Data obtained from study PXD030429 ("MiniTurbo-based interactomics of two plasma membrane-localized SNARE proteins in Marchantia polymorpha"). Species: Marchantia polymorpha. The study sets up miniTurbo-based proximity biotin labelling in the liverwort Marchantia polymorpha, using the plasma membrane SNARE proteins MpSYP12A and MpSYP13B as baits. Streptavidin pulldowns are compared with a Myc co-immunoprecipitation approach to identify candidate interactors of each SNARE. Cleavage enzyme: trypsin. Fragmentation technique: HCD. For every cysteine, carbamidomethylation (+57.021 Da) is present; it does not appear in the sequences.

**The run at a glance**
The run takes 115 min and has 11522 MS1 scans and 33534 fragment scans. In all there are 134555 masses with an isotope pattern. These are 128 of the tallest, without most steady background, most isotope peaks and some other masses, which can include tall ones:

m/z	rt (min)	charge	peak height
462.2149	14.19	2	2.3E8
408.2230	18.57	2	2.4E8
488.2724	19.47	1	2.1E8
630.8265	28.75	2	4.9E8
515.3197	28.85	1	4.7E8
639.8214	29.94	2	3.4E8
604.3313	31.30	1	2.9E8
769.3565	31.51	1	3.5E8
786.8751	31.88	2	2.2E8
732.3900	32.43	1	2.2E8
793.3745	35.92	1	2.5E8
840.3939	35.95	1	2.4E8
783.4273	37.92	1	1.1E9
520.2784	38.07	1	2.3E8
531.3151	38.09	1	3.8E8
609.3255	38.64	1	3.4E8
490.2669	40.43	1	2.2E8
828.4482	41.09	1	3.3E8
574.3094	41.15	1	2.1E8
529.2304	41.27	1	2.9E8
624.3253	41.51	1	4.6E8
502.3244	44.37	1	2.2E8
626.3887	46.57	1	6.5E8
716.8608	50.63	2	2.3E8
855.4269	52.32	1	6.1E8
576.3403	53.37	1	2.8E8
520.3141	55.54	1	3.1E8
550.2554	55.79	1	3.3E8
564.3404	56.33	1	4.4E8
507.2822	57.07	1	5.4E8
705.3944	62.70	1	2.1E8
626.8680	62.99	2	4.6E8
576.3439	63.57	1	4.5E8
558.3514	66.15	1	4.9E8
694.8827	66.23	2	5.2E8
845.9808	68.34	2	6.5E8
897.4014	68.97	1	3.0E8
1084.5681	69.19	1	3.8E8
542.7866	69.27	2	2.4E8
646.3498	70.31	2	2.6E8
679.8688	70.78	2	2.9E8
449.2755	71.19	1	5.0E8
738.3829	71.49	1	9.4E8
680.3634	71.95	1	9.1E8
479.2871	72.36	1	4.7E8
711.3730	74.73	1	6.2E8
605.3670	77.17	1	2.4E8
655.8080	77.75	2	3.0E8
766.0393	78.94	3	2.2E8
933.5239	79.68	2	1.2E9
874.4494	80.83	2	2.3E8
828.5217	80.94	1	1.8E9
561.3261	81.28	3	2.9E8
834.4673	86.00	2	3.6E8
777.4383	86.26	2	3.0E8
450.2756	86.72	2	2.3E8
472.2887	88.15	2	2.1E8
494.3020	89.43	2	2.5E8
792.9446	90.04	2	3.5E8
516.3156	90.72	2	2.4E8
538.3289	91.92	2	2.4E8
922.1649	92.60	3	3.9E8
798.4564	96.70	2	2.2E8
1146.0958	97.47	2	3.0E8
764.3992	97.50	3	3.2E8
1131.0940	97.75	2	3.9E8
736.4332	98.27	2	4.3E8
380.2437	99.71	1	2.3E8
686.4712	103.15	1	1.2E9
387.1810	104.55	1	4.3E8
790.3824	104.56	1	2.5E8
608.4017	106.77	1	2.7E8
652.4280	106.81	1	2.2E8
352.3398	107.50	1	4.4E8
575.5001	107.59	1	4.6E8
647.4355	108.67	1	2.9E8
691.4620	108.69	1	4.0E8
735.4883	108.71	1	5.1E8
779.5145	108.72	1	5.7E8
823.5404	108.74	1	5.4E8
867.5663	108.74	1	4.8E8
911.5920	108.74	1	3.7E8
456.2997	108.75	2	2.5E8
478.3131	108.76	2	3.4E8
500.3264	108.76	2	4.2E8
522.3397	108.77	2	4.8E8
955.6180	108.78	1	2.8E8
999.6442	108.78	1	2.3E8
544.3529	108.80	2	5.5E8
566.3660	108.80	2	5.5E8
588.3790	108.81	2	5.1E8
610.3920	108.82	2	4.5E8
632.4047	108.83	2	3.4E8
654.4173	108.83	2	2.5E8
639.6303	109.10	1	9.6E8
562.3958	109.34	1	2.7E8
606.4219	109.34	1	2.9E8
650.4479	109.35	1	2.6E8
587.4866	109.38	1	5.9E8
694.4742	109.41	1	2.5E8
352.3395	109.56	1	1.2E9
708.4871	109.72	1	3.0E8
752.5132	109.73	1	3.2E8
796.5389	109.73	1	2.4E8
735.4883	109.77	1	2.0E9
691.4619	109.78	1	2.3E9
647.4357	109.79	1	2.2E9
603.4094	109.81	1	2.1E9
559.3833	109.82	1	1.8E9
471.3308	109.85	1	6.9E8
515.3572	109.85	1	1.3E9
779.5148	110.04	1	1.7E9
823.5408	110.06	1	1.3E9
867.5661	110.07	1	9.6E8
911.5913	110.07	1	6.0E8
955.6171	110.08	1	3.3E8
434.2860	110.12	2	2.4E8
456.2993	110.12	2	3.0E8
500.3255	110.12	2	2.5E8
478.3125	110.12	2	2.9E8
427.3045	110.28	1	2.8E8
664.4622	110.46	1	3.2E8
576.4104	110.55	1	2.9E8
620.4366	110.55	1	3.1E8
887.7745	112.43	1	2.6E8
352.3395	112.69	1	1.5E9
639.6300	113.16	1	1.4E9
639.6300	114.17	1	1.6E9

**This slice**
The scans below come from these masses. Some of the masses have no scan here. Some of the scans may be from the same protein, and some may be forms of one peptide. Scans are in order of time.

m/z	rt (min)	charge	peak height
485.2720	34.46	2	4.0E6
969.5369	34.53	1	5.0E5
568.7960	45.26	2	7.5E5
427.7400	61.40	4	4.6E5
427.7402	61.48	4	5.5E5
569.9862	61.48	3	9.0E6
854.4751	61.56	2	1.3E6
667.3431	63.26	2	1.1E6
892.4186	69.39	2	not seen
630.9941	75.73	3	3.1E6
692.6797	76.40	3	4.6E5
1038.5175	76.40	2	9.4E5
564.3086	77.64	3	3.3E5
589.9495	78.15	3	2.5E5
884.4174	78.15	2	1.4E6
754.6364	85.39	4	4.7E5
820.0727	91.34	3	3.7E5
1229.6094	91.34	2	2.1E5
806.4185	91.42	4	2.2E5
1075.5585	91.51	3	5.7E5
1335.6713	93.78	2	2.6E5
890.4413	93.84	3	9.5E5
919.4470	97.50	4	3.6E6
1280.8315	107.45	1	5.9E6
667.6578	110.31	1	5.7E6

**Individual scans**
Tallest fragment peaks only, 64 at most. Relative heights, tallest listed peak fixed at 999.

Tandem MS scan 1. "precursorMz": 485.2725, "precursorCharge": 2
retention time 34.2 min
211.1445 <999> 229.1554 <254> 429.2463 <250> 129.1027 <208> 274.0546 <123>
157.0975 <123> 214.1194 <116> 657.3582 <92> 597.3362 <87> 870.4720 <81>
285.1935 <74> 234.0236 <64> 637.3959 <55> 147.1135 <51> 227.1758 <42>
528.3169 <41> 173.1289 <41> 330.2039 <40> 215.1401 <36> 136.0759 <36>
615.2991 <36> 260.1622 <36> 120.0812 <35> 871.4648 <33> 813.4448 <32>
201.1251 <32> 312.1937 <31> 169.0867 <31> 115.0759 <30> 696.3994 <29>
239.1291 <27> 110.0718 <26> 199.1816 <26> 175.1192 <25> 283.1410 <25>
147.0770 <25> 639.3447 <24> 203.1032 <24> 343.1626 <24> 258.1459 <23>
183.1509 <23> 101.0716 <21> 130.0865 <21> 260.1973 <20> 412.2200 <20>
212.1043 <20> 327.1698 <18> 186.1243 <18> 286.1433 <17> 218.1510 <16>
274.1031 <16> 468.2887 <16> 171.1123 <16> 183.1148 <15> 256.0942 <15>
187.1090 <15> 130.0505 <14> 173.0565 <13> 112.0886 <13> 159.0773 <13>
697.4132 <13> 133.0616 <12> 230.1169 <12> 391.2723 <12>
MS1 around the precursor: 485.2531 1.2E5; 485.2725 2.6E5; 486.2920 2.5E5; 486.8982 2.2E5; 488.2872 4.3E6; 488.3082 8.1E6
Peptide candidates:
  VGGVEVPNAK (99%)
Fragment annotation:
ion	m/z
y4	429.2463
a2	129.1027
b2	157.0975
b3	214.1194
y6	657.3582
y9	870.4720
y1	147.1135
y5	528.3169
y8	813.4448
y2-17	201.1251
PNA internal	283.1410
y6-18	639.3447
GGVE internal	343.1626
y1-17	130.0865
y4-17	412.2200
a3	186.1243
GVE internal	286.1433
y2	218.1510

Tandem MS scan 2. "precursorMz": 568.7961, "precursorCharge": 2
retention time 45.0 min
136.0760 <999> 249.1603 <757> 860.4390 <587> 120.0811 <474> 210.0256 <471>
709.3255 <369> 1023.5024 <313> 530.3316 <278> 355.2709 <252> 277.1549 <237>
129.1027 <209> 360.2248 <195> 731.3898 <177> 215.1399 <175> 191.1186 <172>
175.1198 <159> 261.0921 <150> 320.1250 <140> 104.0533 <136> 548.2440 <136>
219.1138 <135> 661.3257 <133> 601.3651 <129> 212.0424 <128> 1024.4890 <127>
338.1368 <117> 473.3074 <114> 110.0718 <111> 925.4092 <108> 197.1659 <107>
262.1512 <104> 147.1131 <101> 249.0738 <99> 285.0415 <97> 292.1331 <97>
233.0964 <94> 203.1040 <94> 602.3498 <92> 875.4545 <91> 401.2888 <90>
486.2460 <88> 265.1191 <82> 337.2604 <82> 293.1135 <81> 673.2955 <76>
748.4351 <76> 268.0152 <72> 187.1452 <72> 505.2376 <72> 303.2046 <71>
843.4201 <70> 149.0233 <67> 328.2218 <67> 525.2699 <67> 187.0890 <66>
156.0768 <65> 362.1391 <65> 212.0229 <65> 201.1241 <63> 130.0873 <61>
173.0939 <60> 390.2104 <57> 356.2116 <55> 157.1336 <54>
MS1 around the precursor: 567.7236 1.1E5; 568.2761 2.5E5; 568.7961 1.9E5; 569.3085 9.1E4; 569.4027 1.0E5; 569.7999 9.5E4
Peptide candidates:
  IYEEEIGGVK (99%)
Fragment annotation:
ion	m/z
immonium Y	136.0760
a2	249.1603
y8	860.4390
y9	1023.5024
b2	277.1549
y1-18	129.1027
y4	360.2248
y7	731.3898
y5	473.3074
y1	147.1131
y6	602.3498
y3	303.2046
y8-17	843.4201
y1-17	130.0873

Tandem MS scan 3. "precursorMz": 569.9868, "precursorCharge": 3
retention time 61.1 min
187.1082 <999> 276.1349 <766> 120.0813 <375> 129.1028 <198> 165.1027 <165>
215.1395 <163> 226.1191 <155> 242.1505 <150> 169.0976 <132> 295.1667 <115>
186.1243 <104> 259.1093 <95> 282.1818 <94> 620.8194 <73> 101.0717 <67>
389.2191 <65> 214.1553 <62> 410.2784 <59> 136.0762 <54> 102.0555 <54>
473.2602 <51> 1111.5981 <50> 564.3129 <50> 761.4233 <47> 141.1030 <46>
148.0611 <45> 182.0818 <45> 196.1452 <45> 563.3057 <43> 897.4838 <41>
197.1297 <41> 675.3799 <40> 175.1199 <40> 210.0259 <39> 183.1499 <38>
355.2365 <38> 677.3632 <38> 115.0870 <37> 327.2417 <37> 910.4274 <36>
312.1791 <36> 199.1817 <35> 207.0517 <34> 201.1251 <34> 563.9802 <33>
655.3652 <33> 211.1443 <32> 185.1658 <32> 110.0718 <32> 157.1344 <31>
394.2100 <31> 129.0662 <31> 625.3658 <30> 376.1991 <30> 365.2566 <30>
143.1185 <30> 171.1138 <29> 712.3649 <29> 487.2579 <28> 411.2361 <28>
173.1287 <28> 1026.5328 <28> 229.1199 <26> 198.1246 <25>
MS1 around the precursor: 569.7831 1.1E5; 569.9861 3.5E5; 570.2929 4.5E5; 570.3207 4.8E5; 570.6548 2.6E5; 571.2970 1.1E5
Peptide candidates:
  QILLDVELENKHTR (90%)
Fragment annotation:
ion	m/z
b2	242.1505
y10^2	620.8194
a1	101.0717
a2	214.1553
immonium E	102.0555
p-17^3	564.3129
y9^2	563.3057
y7	897.4838
y1	175.1199
b3	355.2365
y11^2	677.3632
a3	327.2417
p-18^3	563.9802
y5	655.3652
immonium H	110.0718
y8	1026.5328

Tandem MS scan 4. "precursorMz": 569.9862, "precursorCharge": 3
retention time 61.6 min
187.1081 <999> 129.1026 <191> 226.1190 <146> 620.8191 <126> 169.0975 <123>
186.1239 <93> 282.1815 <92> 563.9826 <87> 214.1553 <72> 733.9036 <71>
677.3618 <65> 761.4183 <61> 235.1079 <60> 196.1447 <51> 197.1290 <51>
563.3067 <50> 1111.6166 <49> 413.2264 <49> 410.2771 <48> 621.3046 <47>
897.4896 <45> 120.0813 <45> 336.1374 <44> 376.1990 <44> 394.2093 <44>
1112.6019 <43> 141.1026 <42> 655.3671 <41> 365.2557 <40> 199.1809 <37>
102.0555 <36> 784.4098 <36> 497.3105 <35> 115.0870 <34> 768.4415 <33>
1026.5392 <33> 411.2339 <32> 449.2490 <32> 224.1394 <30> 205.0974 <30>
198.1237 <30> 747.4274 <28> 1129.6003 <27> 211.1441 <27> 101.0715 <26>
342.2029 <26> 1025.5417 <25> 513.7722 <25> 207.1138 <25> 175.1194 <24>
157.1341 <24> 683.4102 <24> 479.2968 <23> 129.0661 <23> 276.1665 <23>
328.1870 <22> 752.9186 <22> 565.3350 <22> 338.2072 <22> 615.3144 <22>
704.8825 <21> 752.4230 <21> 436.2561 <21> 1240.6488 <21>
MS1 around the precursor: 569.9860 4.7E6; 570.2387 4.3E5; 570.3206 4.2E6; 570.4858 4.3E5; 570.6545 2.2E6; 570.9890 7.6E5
The same precursor as scan 3. Shared peaks include that scan's y1, y5, y7, y8, y9^2, y10^2 and y11^2.
Peptide candidates:
  QILLDVELENKHTR (99%)
Fragment annotation:
ion	m/z
y10^2	620.8191
p-18^3	563.9826
a2	214.1553
y12^2	733.9036
y11^2	677.3618
y9^2	563.3067
y3	413.2264
y7	897.4896
y5	655.3671
immonium E	102.0555
y6	784.4098
y8	1026.5392
y7^2	449.2490
b2-18	224.1394
a1	101.0715
LLD internal	342.2029
y8^2	513.7722
y3^2	207.1138
y1	175.1194
y2	276.1665
y5^2	328.1870
b5-18	565.3350
b3-17	338.2072

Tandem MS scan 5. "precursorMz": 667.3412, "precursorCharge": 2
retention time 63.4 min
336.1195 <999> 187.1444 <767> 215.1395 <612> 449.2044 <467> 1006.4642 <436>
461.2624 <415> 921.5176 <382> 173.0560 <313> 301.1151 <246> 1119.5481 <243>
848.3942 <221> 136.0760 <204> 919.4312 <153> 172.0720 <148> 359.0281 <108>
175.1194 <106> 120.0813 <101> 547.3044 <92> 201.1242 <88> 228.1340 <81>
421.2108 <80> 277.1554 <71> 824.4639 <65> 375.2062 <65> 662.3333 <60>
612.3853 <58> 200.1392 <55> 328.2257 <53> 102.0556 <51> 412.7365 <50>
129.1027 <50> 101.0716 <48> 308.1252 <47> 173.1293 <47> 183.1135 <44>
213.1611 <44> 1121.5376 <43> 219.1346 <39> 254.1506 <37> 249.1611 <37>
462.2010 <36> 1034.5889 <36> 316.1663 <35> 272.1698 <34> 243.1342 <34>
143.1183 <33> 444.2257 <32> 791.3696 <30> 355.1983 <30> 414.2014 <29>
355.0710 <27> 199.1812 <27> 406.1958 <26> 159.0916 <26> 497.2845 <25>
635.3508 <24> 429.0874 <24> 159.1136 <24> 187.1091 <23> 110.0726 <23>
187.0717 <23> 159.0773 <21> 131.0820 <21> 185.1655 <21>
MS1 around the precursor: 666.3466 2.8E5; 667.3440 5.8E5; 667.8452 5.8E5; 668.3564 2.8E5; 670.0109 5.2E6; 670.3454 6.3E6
Peptide candidates:
  TIISAGEDCLVR (99%)
Fragment annotation:
ion	m/z
a2	187.1444
b2	215.1395
y9	1006.4642
y10	1119.5481
y7	848.3942
y8	919.4312
y1	175.1194
y4	547.3044
y5	662.3333
b3	328.2257
immonium E	102.0556
y6	791.3696

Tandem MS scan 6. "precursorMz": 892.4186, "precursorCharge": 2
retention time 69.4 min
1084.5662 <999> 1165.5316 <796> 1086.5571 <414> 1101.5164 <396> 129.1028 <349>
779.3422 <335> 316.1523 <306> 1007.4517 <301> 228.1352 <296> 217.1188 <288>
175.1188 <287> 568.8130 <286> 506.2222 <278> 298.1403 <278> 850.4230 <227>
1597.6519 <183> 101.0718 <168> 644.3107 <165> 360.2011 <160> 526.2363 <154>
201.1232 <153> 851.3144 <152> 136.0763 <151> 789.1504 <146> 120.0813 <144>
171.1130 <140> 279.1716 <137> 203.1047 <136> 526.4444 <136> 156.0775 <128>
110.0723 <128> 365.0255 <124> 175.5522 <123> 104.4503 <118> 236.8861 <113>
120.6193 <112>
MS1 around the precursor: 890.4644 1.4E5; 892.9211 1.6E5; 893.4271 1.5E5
Peptide candidates:
  ISDFGVSADLANSM(ox)GQR (90%)
Fragment annotation:
ion	m/z
y11	1165.5316
y7	779.3422
b3	316.1523
y9	1007.4517
y1	175.1188
b3-18	298.1403
immonium Q	101.0718
y6-64	644.3107
y3	360.2011
b2	201.1232
immonium F	120.0813

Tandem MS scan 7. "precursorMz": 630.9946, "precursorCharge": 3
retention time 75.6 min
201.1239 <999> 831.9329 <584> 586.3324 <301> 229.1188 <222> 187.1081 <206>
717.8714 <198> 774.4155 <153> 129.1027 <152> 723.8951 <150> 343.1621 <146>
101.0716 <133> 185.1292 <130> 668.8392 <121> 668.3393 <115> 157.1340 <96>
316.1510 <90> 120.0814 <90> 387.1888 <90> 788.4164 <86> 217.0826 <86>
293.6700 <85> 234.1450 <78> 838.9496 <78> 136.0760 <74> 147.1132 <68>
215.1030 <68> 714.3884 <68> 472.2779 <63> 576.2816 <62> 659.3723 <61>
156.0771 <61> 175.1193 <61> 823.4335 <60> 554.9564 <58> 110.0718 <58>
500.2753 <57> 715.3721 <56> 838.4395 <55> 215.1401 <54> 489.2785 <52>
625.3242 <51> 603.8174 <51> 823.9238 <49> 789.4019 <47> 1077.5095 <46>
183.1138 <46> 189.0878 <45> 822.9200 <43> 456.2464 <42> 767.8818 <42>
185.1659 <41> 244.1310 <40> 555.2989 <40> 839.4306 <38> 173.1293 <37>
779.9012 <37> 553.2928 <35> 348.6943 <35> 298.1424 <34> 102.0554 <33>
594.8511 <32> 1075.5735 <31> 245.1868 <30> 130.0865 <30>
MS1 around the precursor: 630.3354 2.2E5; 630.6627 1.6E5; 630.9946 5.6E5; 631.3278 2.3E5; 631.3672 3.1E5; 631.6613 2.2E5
Peptide candidates:
  DLSEEELTKLRDEVSK (99%)
Fragment annotation:
ion	m/z
a2	201.1239
y14^2	831.9329
b2	229.1188
VS internal	187.1081
y1-18	129.1027
y12^2	723.8951
b3	316.1510
y13^2	788.4164
SE internal	217.0826
y2	234.1450
y1	147.1132
ELTK internal	472.2779
y11^2	659.3723
y14^3	554.9564
LT internal	215.1401
p-17^3	625.3242
SE-28 internal	189.0878
y14-18^2	822.9200
y13-17^2	779.9012
b3-18	298.1424
immonium E	102.0554
y10^2	594.8511
y1-17	130.0865

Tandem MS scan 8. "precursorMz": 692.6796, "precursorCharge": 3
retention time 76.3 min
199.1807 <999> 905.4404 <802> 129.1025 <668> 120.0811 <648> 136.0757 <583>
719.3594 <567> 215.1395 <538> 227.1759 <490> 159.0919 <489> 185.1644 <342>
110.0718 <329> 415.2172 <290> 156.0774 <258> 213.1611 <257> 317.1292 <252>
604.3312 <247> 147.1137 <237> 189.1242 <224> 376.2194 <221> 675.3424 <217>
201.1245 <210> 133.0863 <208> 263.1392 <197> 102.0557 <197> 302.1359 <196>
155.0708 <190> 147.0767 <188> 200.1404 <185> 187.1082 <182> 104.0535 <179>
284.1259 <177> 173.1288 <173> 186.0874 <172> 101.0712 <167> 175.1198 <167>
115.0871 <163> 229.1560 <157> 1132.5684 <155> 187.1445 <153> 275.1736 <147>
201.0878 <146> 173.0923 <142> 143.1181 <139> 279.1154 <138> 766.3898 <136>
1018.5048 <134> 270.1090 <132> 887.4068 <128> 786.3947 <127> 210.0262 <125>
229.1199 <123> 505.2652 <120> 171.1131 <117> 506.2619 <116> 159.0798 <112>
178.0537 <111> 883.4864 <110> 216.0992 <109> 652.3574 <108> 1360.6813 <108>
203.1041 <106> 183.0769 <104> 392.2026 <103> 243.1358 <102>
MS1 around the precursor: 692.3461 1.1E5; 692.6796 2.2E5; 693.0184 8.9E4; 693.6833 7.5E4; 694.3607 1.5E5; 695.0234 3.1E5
Peptide candidates:
  LITGSADQSANIWDVETGAK (99%)
Fragment annotation:
ion	m/z
a2	199.1807
y8	905.4404
y1-18	129.1025
y7	719.3594
b2	227.1759
immonium W	159.0919
y6	604.3312
y1	147.1137
y4	376.2194
y2-17	201.1245
immonium E	102.0557
y2-18	200.1404
immonium Q	101.0712
y10	1132.5684
y3	275.1736
b8	786.3947
y5	505.2652
GSA internal	216.0992

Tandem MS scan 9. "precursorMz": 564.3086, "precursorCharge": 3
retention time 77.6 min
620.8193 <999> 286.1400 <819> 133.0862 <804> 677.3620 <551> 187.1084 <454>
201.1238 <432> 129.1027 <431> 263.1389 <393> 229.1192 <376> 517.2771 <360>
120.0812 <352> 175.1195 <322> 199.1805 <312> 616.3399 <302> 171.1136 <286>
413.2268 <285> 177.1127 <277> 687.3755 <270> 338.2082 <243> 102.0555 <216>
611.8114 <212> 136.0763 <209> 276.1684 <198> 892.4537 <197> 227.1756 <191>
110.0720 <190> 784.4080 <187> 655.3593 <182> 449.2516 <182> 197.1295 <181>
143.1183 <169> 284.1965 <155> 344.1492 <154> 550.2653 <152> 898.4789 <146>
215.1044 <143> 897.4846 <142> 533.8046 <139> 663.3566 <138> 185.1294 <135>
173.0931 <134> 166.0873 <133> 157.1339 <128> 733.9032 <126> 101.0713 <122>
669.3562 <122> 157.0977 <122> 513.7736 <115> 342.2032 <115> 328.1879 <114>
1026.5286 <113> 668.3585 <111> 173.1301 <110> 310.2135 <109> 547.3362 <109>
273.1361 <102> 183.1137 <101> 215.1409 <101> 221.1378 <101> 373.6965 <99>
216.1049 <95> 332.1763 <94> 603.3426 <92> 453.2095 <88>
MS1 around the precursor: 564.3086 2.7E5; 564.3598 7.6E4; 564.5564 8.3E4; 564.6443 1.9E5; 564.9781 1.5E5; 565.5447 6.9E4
Against scan 4, the neutral mass is about 17.03 Da lighter. Shared peaks include scan 4's y6, y7, y7^2, y8, y8^2, y10^2, y11^2 and y12^2.
Peptide candidates:
  (pyro)-QILLDVELENKHTR (99%)
Fragment annotation:
ion	m/z
y10^2	620.8193
y11^2	677.3620
y1	175.1195
y3	413.2268
b3	338.2082
immonium E	102.0555
y10-18^2	611.8114
y2	276.1684
immonium H	110.0720
y6	784.4080
y5	655.3593
y7^2	449.2516
a2	197.1295
DVE internal	344.1492
y7	897.4846
y12^2	733.9032
immonium Q	101.0713
y8^2	513.7736
LLD internal	342.2032
y5^2	328.1879
y8	1026.5286
y11-18^2	668.3585
a3	310.2135

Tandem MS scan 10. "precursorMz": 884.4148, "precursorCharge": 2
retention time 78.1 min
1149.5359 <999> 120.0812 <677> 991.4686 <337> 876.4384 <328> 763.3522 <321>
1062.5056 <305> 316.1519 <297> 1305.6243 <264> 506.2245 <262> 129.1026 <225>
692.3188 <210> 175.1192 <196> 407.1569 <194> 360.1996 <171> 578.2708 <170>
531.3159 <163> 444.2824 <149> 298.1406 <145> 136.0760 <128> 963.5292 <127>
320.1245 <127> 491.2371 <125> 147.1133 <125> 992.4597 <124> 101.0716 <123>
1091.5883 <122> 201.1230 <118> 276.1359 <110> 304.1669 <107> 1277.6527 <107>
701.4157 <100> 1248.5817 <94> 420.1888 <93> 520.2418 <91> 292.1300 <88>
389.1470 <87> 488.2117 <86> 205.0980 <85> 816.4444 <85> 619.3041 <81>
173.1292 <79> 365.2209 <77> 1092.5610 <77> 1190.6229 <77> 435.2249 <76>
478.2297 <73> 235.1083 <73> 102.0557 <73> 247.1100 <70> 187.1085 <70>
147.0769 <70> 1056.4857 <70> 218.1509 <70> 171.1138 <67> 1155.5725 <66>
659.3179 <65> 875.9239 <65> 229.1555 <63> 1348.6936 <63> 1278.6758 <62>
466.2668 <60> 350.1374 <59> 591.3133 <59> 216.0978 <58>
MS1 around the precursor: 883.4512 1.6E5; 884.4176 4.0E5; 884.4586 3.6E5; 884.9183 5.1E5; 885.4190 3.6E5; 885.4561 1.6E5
Against scan 6, the neutral mass is about 16.01 Da lighter. Shared peaks include scan 6's b2, b3, y1 and y3. Shifted by that mass: scan 6's y7 to 763.3522, y11 to 1149.5359.
Peptide candidates:
  ISDFGVSADLANSMGQR (90%)
Fragment annotation:
ion	m/z
y11	1149.5359
immonium F	120.0812
y9	991.4686
y8	876.4384
y7	763.3522
y10	1062.5056
b3	316.1519
y13	1305.6243
y6	692.3188
y1	175.1192
SDFG internal	407.1569
y3	360.1996
y5	578.2708
b3-18	298.1406
DFG internal	320.1245
y4	491.2371
immonium Q	101.0716
b2	201.1230
FGV internal	304.1669
y12	1248.5817
b5	520.2418
FG internal	205.0980
b6	619.3041
a2	173.1292
VS internal	187.1085
p-17^2	875.9239
SDF internal	350.1374
a6	591.3133
Another precursor seems to contribute: SGFQASVQFDGISPTVK/2 at m/z 884.45, with y1 147.1133, b3 292.1300, b4 420.1888, y4 444.2824, y5 531.3159, y7 701.4157, y8 816.4444

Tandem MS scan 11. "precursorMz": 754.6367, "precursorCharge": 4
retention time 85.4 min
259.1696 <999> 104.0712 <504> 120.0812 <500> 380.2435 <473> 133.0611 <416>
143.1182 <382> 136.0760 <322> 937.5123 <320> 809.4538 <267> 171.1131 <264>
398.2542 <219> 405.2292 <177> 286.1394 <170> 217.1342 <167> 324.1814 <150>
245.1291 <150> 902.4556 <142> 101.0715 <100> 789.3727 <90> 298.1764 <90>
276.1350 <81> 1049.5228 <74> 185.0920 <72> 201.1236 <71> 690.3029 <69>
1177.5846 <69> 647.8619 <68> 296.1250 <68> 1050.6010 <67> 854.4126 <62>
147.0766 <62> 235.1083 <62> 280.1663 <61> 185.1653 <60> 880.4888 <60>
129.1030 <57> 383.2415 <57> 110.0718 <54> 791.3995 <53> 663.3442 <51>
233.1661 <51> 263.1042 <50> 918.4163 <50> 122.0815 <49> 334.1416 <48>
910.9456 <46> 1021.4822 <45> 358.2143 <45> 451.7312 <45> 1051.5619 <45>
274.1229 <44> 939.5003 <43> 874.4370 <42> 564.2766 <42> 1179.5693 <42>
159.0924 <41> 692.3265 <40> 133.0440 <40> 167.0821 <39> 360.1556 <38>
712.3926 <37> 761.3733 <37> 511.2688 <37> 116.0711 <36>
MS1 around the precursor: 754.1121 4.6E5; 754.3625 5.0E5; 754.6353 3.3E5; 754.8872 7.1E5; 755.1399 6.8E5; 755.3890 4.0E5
Peptide candidates:
  AVDFAEGDKLCVISTDPFIGAPSEIHVK (90%)
Fragment annotation:
ion	m/z
immonium F	120.0812
a2	143.1182
y9	937.5123
y7	809.4538
b2	171.1131
y7^2	405.2292
b3	286.1394
b7	690.3029
y12^2	647.8619
y10	1050.6010
y8	880.4888
y1-18	129.1030
y3	383.2415
immonium H	110.0718
PSEIHV internal	663.3442
DFA internal	334.1416
PFI internal	358.2143
PSEIH internal	564.2766
immonium C(cam)	133.0440
DPF internal	360.1556
y6	712.3926

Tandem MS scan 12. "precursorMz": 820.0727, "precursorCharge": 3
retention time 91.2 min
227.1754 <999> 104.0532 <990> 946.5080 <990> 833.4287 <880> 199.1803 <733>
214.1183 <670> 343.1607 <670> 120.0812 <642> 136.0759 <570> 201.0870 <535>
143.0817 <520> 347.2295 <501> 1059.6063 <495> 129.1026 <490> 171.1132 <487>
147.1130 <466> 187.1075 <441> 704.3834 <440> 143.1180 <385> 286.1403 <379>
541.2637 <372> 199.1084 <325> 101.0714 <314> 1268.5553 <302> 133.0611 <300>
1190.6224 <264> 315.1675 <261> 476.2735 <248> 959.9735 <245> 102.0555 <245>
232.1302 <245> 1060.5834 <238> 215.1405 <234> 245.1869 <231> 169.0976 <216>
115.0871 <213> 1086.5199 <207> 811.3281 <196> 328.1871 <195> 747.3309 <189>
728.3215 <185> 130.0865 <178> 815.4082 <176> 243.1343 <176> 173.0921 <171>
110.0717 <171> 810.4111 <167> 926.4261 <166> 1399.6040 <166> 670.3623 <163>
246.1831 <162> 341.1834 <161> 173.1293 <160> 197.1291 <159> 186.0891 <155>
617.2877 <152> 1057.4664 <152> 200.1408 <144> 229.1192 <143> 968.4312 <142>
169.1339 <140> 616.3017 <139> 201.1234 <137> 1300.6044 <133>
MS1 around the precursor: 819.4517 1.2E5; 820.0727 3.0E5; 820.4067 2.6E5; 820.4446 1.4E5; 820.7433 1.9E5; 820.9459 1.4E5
Peptide candidates:
  AAAEPTPTAASDGQMLLEDLETVK (99%)
Fragment annotation:
ion	m/z
LL internal	227.1754
immonium M	104.0532
y8	946.5080
y7	833.4287
LL-28 internal	199.1803
b3	214.1183
b4	343.1607
AE internal	201.0870
b2	143.0817
y3	347.2295
y9	1059.6063
y1-18	129.1026
PT-28 internal	171.1132
y1	147.1130
y6	704.3834
b6	541.2637
PT internal	199.1084
immonium Q	101.0714
b14	1268.5553
y10	1190.6224
a4	315.1675
y4	476.2735
immonium E	102.0555
LE-28 internal	215.1405
a2	115.0871
y1-17	130.0865
y7-18	815.4082
LE internal	243.1343
TA internal	173.0921
b9	810.4111
b15	1399.6040
y2	246.1831
PTAA internal	341.1834
TV-28 internal	173.1293
GQ internal	186.0891
DL internal	229.1192
TV internal	201.1234

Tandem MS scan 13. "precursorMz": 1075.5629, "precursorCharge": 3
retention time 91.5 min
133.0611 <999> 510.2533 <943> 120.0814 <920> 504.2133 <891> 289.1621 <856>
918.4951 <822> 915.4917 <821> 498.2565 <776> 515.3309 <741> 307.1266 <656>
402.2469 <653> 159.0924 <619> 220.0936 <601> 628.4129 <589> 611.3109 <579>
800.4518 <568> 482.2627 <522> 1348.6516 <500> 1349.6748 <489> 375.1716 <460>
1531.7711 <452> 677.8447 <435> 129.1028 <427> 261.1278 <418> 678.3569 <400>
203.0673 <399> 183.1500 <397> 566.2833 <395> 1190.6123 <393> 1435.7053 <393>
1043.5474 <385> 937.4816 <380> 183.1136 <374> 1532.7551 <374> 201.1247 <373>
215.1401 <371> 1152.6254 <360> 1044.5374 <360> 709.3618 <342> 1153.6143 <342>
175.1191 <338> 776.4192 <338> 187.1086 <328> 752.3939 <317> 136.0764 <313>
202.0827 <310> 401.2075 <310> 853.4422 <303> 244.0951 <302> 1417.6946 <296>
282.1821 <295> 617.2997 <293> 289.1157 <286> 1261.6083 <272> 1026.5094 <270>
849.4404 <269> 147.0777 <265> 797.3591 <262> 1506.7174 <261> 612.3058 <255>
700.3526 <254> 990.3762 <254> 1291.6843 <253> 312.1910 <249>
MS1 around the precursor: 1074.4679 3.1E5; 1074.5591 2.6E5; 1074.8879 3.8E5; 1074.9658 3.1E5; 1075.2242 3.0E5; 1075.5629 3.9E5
Peptide candidates:
  VTVPRQETQISDFLTASGTFQDGDILLNR picked at isotope +3 (90%)
Fragment annotation:
ion	m/z
immonium F	120.0814
y2	289.1621
y8	915.4917
y4	515.3309
y3	402.2469
y5	628.4129
y7	800.4518
b12^2	677.8447
y10	1190.6123
y13	1435.7053
y9	1043.5474
b17^2	937.4816
b2-18	183.1136
b2	201.1247
b10	1152.6254
y13-18^2	709.3618
y1	175.1191
y13-18	1417.6946
b3-18	282.1821
y9-17	1026.5094
b15-18^2	849.4404
PRQET internal	612.3058
y11	1291.6843

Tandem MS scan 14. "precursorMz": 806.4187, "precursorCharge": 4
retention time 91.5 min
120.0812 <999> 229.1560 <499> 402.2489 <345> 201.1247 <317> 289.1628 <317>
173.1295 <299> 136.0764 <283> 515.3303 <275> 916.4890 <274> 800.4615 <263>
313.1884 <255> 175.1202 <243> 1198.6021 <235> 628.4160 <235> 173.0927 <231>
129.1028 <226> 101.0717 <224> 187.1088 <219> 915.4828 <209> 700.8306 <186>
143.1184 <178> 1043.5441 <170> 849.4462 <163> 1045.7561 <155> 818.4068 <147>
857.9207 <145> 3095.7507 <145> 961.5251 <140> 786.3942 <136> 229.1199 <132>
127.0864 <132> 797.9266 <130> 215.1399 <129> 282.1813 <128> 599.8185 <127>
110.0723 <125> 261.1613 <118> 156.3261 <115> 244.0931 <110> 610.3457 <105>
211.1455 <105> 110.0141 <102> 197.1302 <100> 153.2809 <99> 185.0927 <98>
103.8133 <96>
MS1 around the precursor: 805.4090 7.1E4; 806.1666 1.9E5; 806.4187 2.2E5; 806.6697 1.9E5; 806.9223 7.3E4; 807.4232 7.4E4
Peptide candidates:
  VTVPRQETQISDFLTASGTFQDGDILLNR picked at isotope +1 (90%)
Fragment annotation:
ion	m/z
immonium F	120.0812
y3	402.2489
b2	201.1247
y2	289.1628
a2	173.1295
y4	515.3303
y8 isotope	916.4890
y7	800.4615
y1	175.1202
y5	628.4160
TA internal	173.0927
immonium Q	101.0717
y8	915.4828
y9	1043.5441
b15-18^2	849.4462
DI internal	229.1199
LT internal	215.1399
b3-18	282.1813
FL internal	261.1613
QD internal	244.0931
VP internal	197.1302

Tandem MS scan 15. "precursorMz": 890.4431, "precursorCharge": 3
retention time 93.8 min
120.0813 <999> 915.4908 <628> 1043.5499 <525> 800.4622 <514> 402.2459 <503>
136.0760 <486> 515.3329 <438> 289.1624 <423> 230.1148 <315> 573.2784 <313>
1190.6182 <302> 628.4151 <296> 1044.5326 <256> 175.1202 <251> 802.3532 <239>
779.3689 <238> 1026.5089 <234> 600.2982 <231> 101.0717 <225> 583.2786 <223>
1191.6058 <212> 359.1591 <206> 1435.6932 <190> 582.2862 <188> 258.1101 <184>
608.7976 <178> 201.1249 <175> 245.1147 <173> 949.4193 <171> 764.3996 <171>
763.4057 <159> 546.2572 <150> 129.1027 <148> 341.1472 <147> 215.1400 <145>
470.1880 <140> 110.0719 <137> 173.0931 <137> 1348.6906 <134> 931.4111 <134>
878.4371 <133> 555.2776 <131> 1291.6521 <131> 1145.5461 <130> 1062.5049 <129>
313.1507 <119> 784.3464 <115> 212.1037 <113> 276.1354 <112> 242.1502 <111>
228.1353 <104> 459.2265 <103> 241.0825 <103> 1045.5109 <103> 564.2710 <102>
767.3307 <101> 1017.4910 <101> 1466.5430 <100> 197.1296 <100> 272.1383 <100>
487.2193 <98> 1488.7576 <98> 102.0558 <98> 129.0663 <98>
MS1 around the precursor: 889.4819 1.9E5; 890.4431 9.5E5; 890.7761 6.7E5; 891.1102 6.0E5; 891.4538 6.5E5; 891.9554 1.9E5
Peptide candidates:
  QETQISDFLTASGTFQDGDILLNR (99%)
Fragment annotation:
ion	m/z
immonium F	120.0813
y8	915.4908
y9	1043.5499
y7	800.4622
y3	402.2459
y4	515.3329
y2	289.1624
a2	230.1148
y10	1190.6182
y5	628.4151
y1	175.1202
b7	802.3532
y9-17	1026.5089
b5	600.2982
a1	101.0717
b5-17	583.2786
b3	359.1591
y13	1435.6932
b5-18	582.2862
b2	258.1101
IS internal	201.1249
b8	949.4193
b3-18	341.1472
LT internal	215.1400
b4-17	470.1880
TA internal	173.0931
y12	1348.6906
b8-18	931.4111
y11	1291.6521
b10-18	1145.5461
b9	1062.5049
b7-18	784.3464
FQ internal	276.1354
QI internal	242.1502
LN internal	228.1353
b2-17	241.0825
LT-18 internal	197.1296
y2-17	272.1383
b4	487.2193
y14-18	1488.7576
immonium E	102.0558

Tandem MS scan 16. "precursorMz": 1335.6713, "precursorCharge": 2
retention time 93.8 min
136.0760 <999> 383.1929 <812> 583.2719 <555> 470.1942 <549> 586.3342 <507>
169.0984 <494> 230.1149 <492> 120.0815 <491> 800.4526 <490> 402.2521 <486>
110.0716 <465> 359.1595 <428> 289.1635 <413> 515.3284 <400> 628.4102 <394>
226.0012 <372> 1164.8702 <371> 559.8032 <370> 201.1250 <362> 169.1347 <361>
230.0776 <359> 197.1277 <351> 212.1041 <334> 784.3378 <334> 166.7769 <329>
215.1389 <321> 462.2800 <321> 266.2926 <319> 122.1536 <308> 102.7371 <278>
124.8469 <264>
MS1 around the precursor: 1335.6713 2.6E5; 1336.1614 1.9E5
Peptide candidates:
  QETQISDFLTASGTFQDGDILLNR picked at isotope +1 (85%)
Fragment annotation:
ion	m/z
b5-17	583.2719
b4-17	470.1942
a2	230.1149
immonium F	120.0815
y7	800.4526
y3	402.2521
b3	359.1595
y2	289.1635
y4	515.3284
y5	628.4102
b7-18	784.3378

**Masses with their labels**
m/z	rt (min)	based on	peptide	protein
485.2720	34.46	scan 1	VGGVEVPNAK	30S ribosomal protein S13, chloroplastic (A0AAF6ARH4)
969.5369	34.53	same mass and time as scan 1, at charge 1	VGGVEVPNAK	30S ribosomal protein S13, chloroplastic (A0AAF6ARH4)
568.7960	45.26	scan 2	IYEEEIGGVK	Eukaryotic translation initiation factor 3 subunit I (A0A176VZ51)
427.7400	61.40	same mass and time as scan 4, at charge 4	QILLDVELENKHTR	30S ribosomal protein S13, chloroplastic (A0AAF6ARH4)
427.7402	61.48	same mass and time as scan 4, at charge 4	QILLDVELENKHTR	30S ribosomal protein S13, chloroplastic (A0AAF6ARH4)
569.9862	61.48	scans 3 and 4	QILLDVELENKHTR	30S ribosomal protein S13, chloroplastic (A0AAF6ARH4)
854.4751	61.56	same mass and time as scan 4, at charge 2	QILLDVELENKHTR	30S ribosomal protein S13, chloroplastic (A0AAF6ARH4)
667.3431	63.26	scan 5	TIISAGEDCLVR	Eukaryotic translation initiation factor 3 subunit I (A0A176VZ51)
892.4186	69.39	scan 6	ISDFGVSADLANSM(ox)GQR	mitogen-activated protein kinase kinase (A0A176WF22)
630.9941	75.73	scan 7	DLSEEELTKLRDEVSK	30S ribosomal protein S13, chloroplastic (A0AAF6ARH4)
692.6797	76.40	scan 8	LITGSADQSANIWDVETGAK	Eukaryotic translation initiation factor 3 subunit I (A0A176VZ51)
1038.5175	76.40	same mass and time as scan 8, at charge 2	LITGSADQSANIWDVETGAK	Eukaryotic translation initiation factor 3 subunit I (A0A176VZ51)
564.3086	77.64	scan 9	(pyro)-QILLDVELENKHTR	30S ribosomal protein S13, chloroplastic (A0AAF6ARH4)
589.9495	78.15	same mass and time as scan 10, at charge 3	ISDFGVSADLANSMGQR	mitogen-activated protein kinase kinase (A0A176WF22)
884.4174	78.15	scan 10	ISDFGVSADLANSMGQR	mitogen-activated protein kinase kinase (A0A176WF22)
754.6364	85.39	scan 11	AVDFAEGDKLCVISTDPFIGAPSEIHVK	Eukaryotic translation initiation factor 3 subunit I (A0A176VZ51)
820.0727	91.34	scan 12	AAAEPTPTAASDGQMLLEDLETVK	mitogen-activated protein kinase kinase (A0A176WF22)
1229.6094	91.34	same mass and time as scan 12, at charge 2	AAAEPTPTAASDGQMLLEDLETVK	mitogen-activated protein kinase kinase (A0A176WF22)
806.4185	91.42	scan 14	VTVPRQETQISDFLTASGTFQDGDILLNR picked at isotope +1	mitogen-activated protein kinase kinase (A0A176WF22)
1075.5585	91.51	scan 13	VTVPRQETQISDFLTASGTFQDGDILLNR picked at isotope +3	mitogen-activated protein kinase kinase (A0A176WF22)
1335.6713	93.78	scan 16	QETQISDFLTASGTFQDGDILLNR picked at isotope +1	mitogen-activated protein kinase kinase (A0A176WF22)
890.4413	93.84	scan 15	QETQISDFLTASGTFQDGDILLNR	mitogen-activated protein kinase kinase (A0A176WF22)
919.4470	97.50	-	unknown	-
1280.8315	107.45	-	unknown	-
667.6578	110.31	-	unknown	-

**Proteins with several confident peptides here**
- Scans 1, 3, 4, 7 and 9: 3 peptides of 30S ribosomal protein S13, chloroplastic (Mp_1g18230, A0AAF6ARH4). These scans cover residues 60-69 and 88-117 of its 180 residues.
- Scans 2, 5, 8 and 11: 4 peptides of Eukaryotic translation initiation factor 3 subunit I (AXG93_4022s1010, A0A176VZ51). These scans cover residues 67-86, 98-125, 160-171 and 276-285 of its 326 residues.
- Scans 6, 10, 12, 13, 14, 15 and 16: 4 peptides of mitogen-activated protein kinase kinase (AXG93_3384s1920, A0A176WF22). These scans cover residues 71-99, 109-132 and 252-268 of its 395 residues.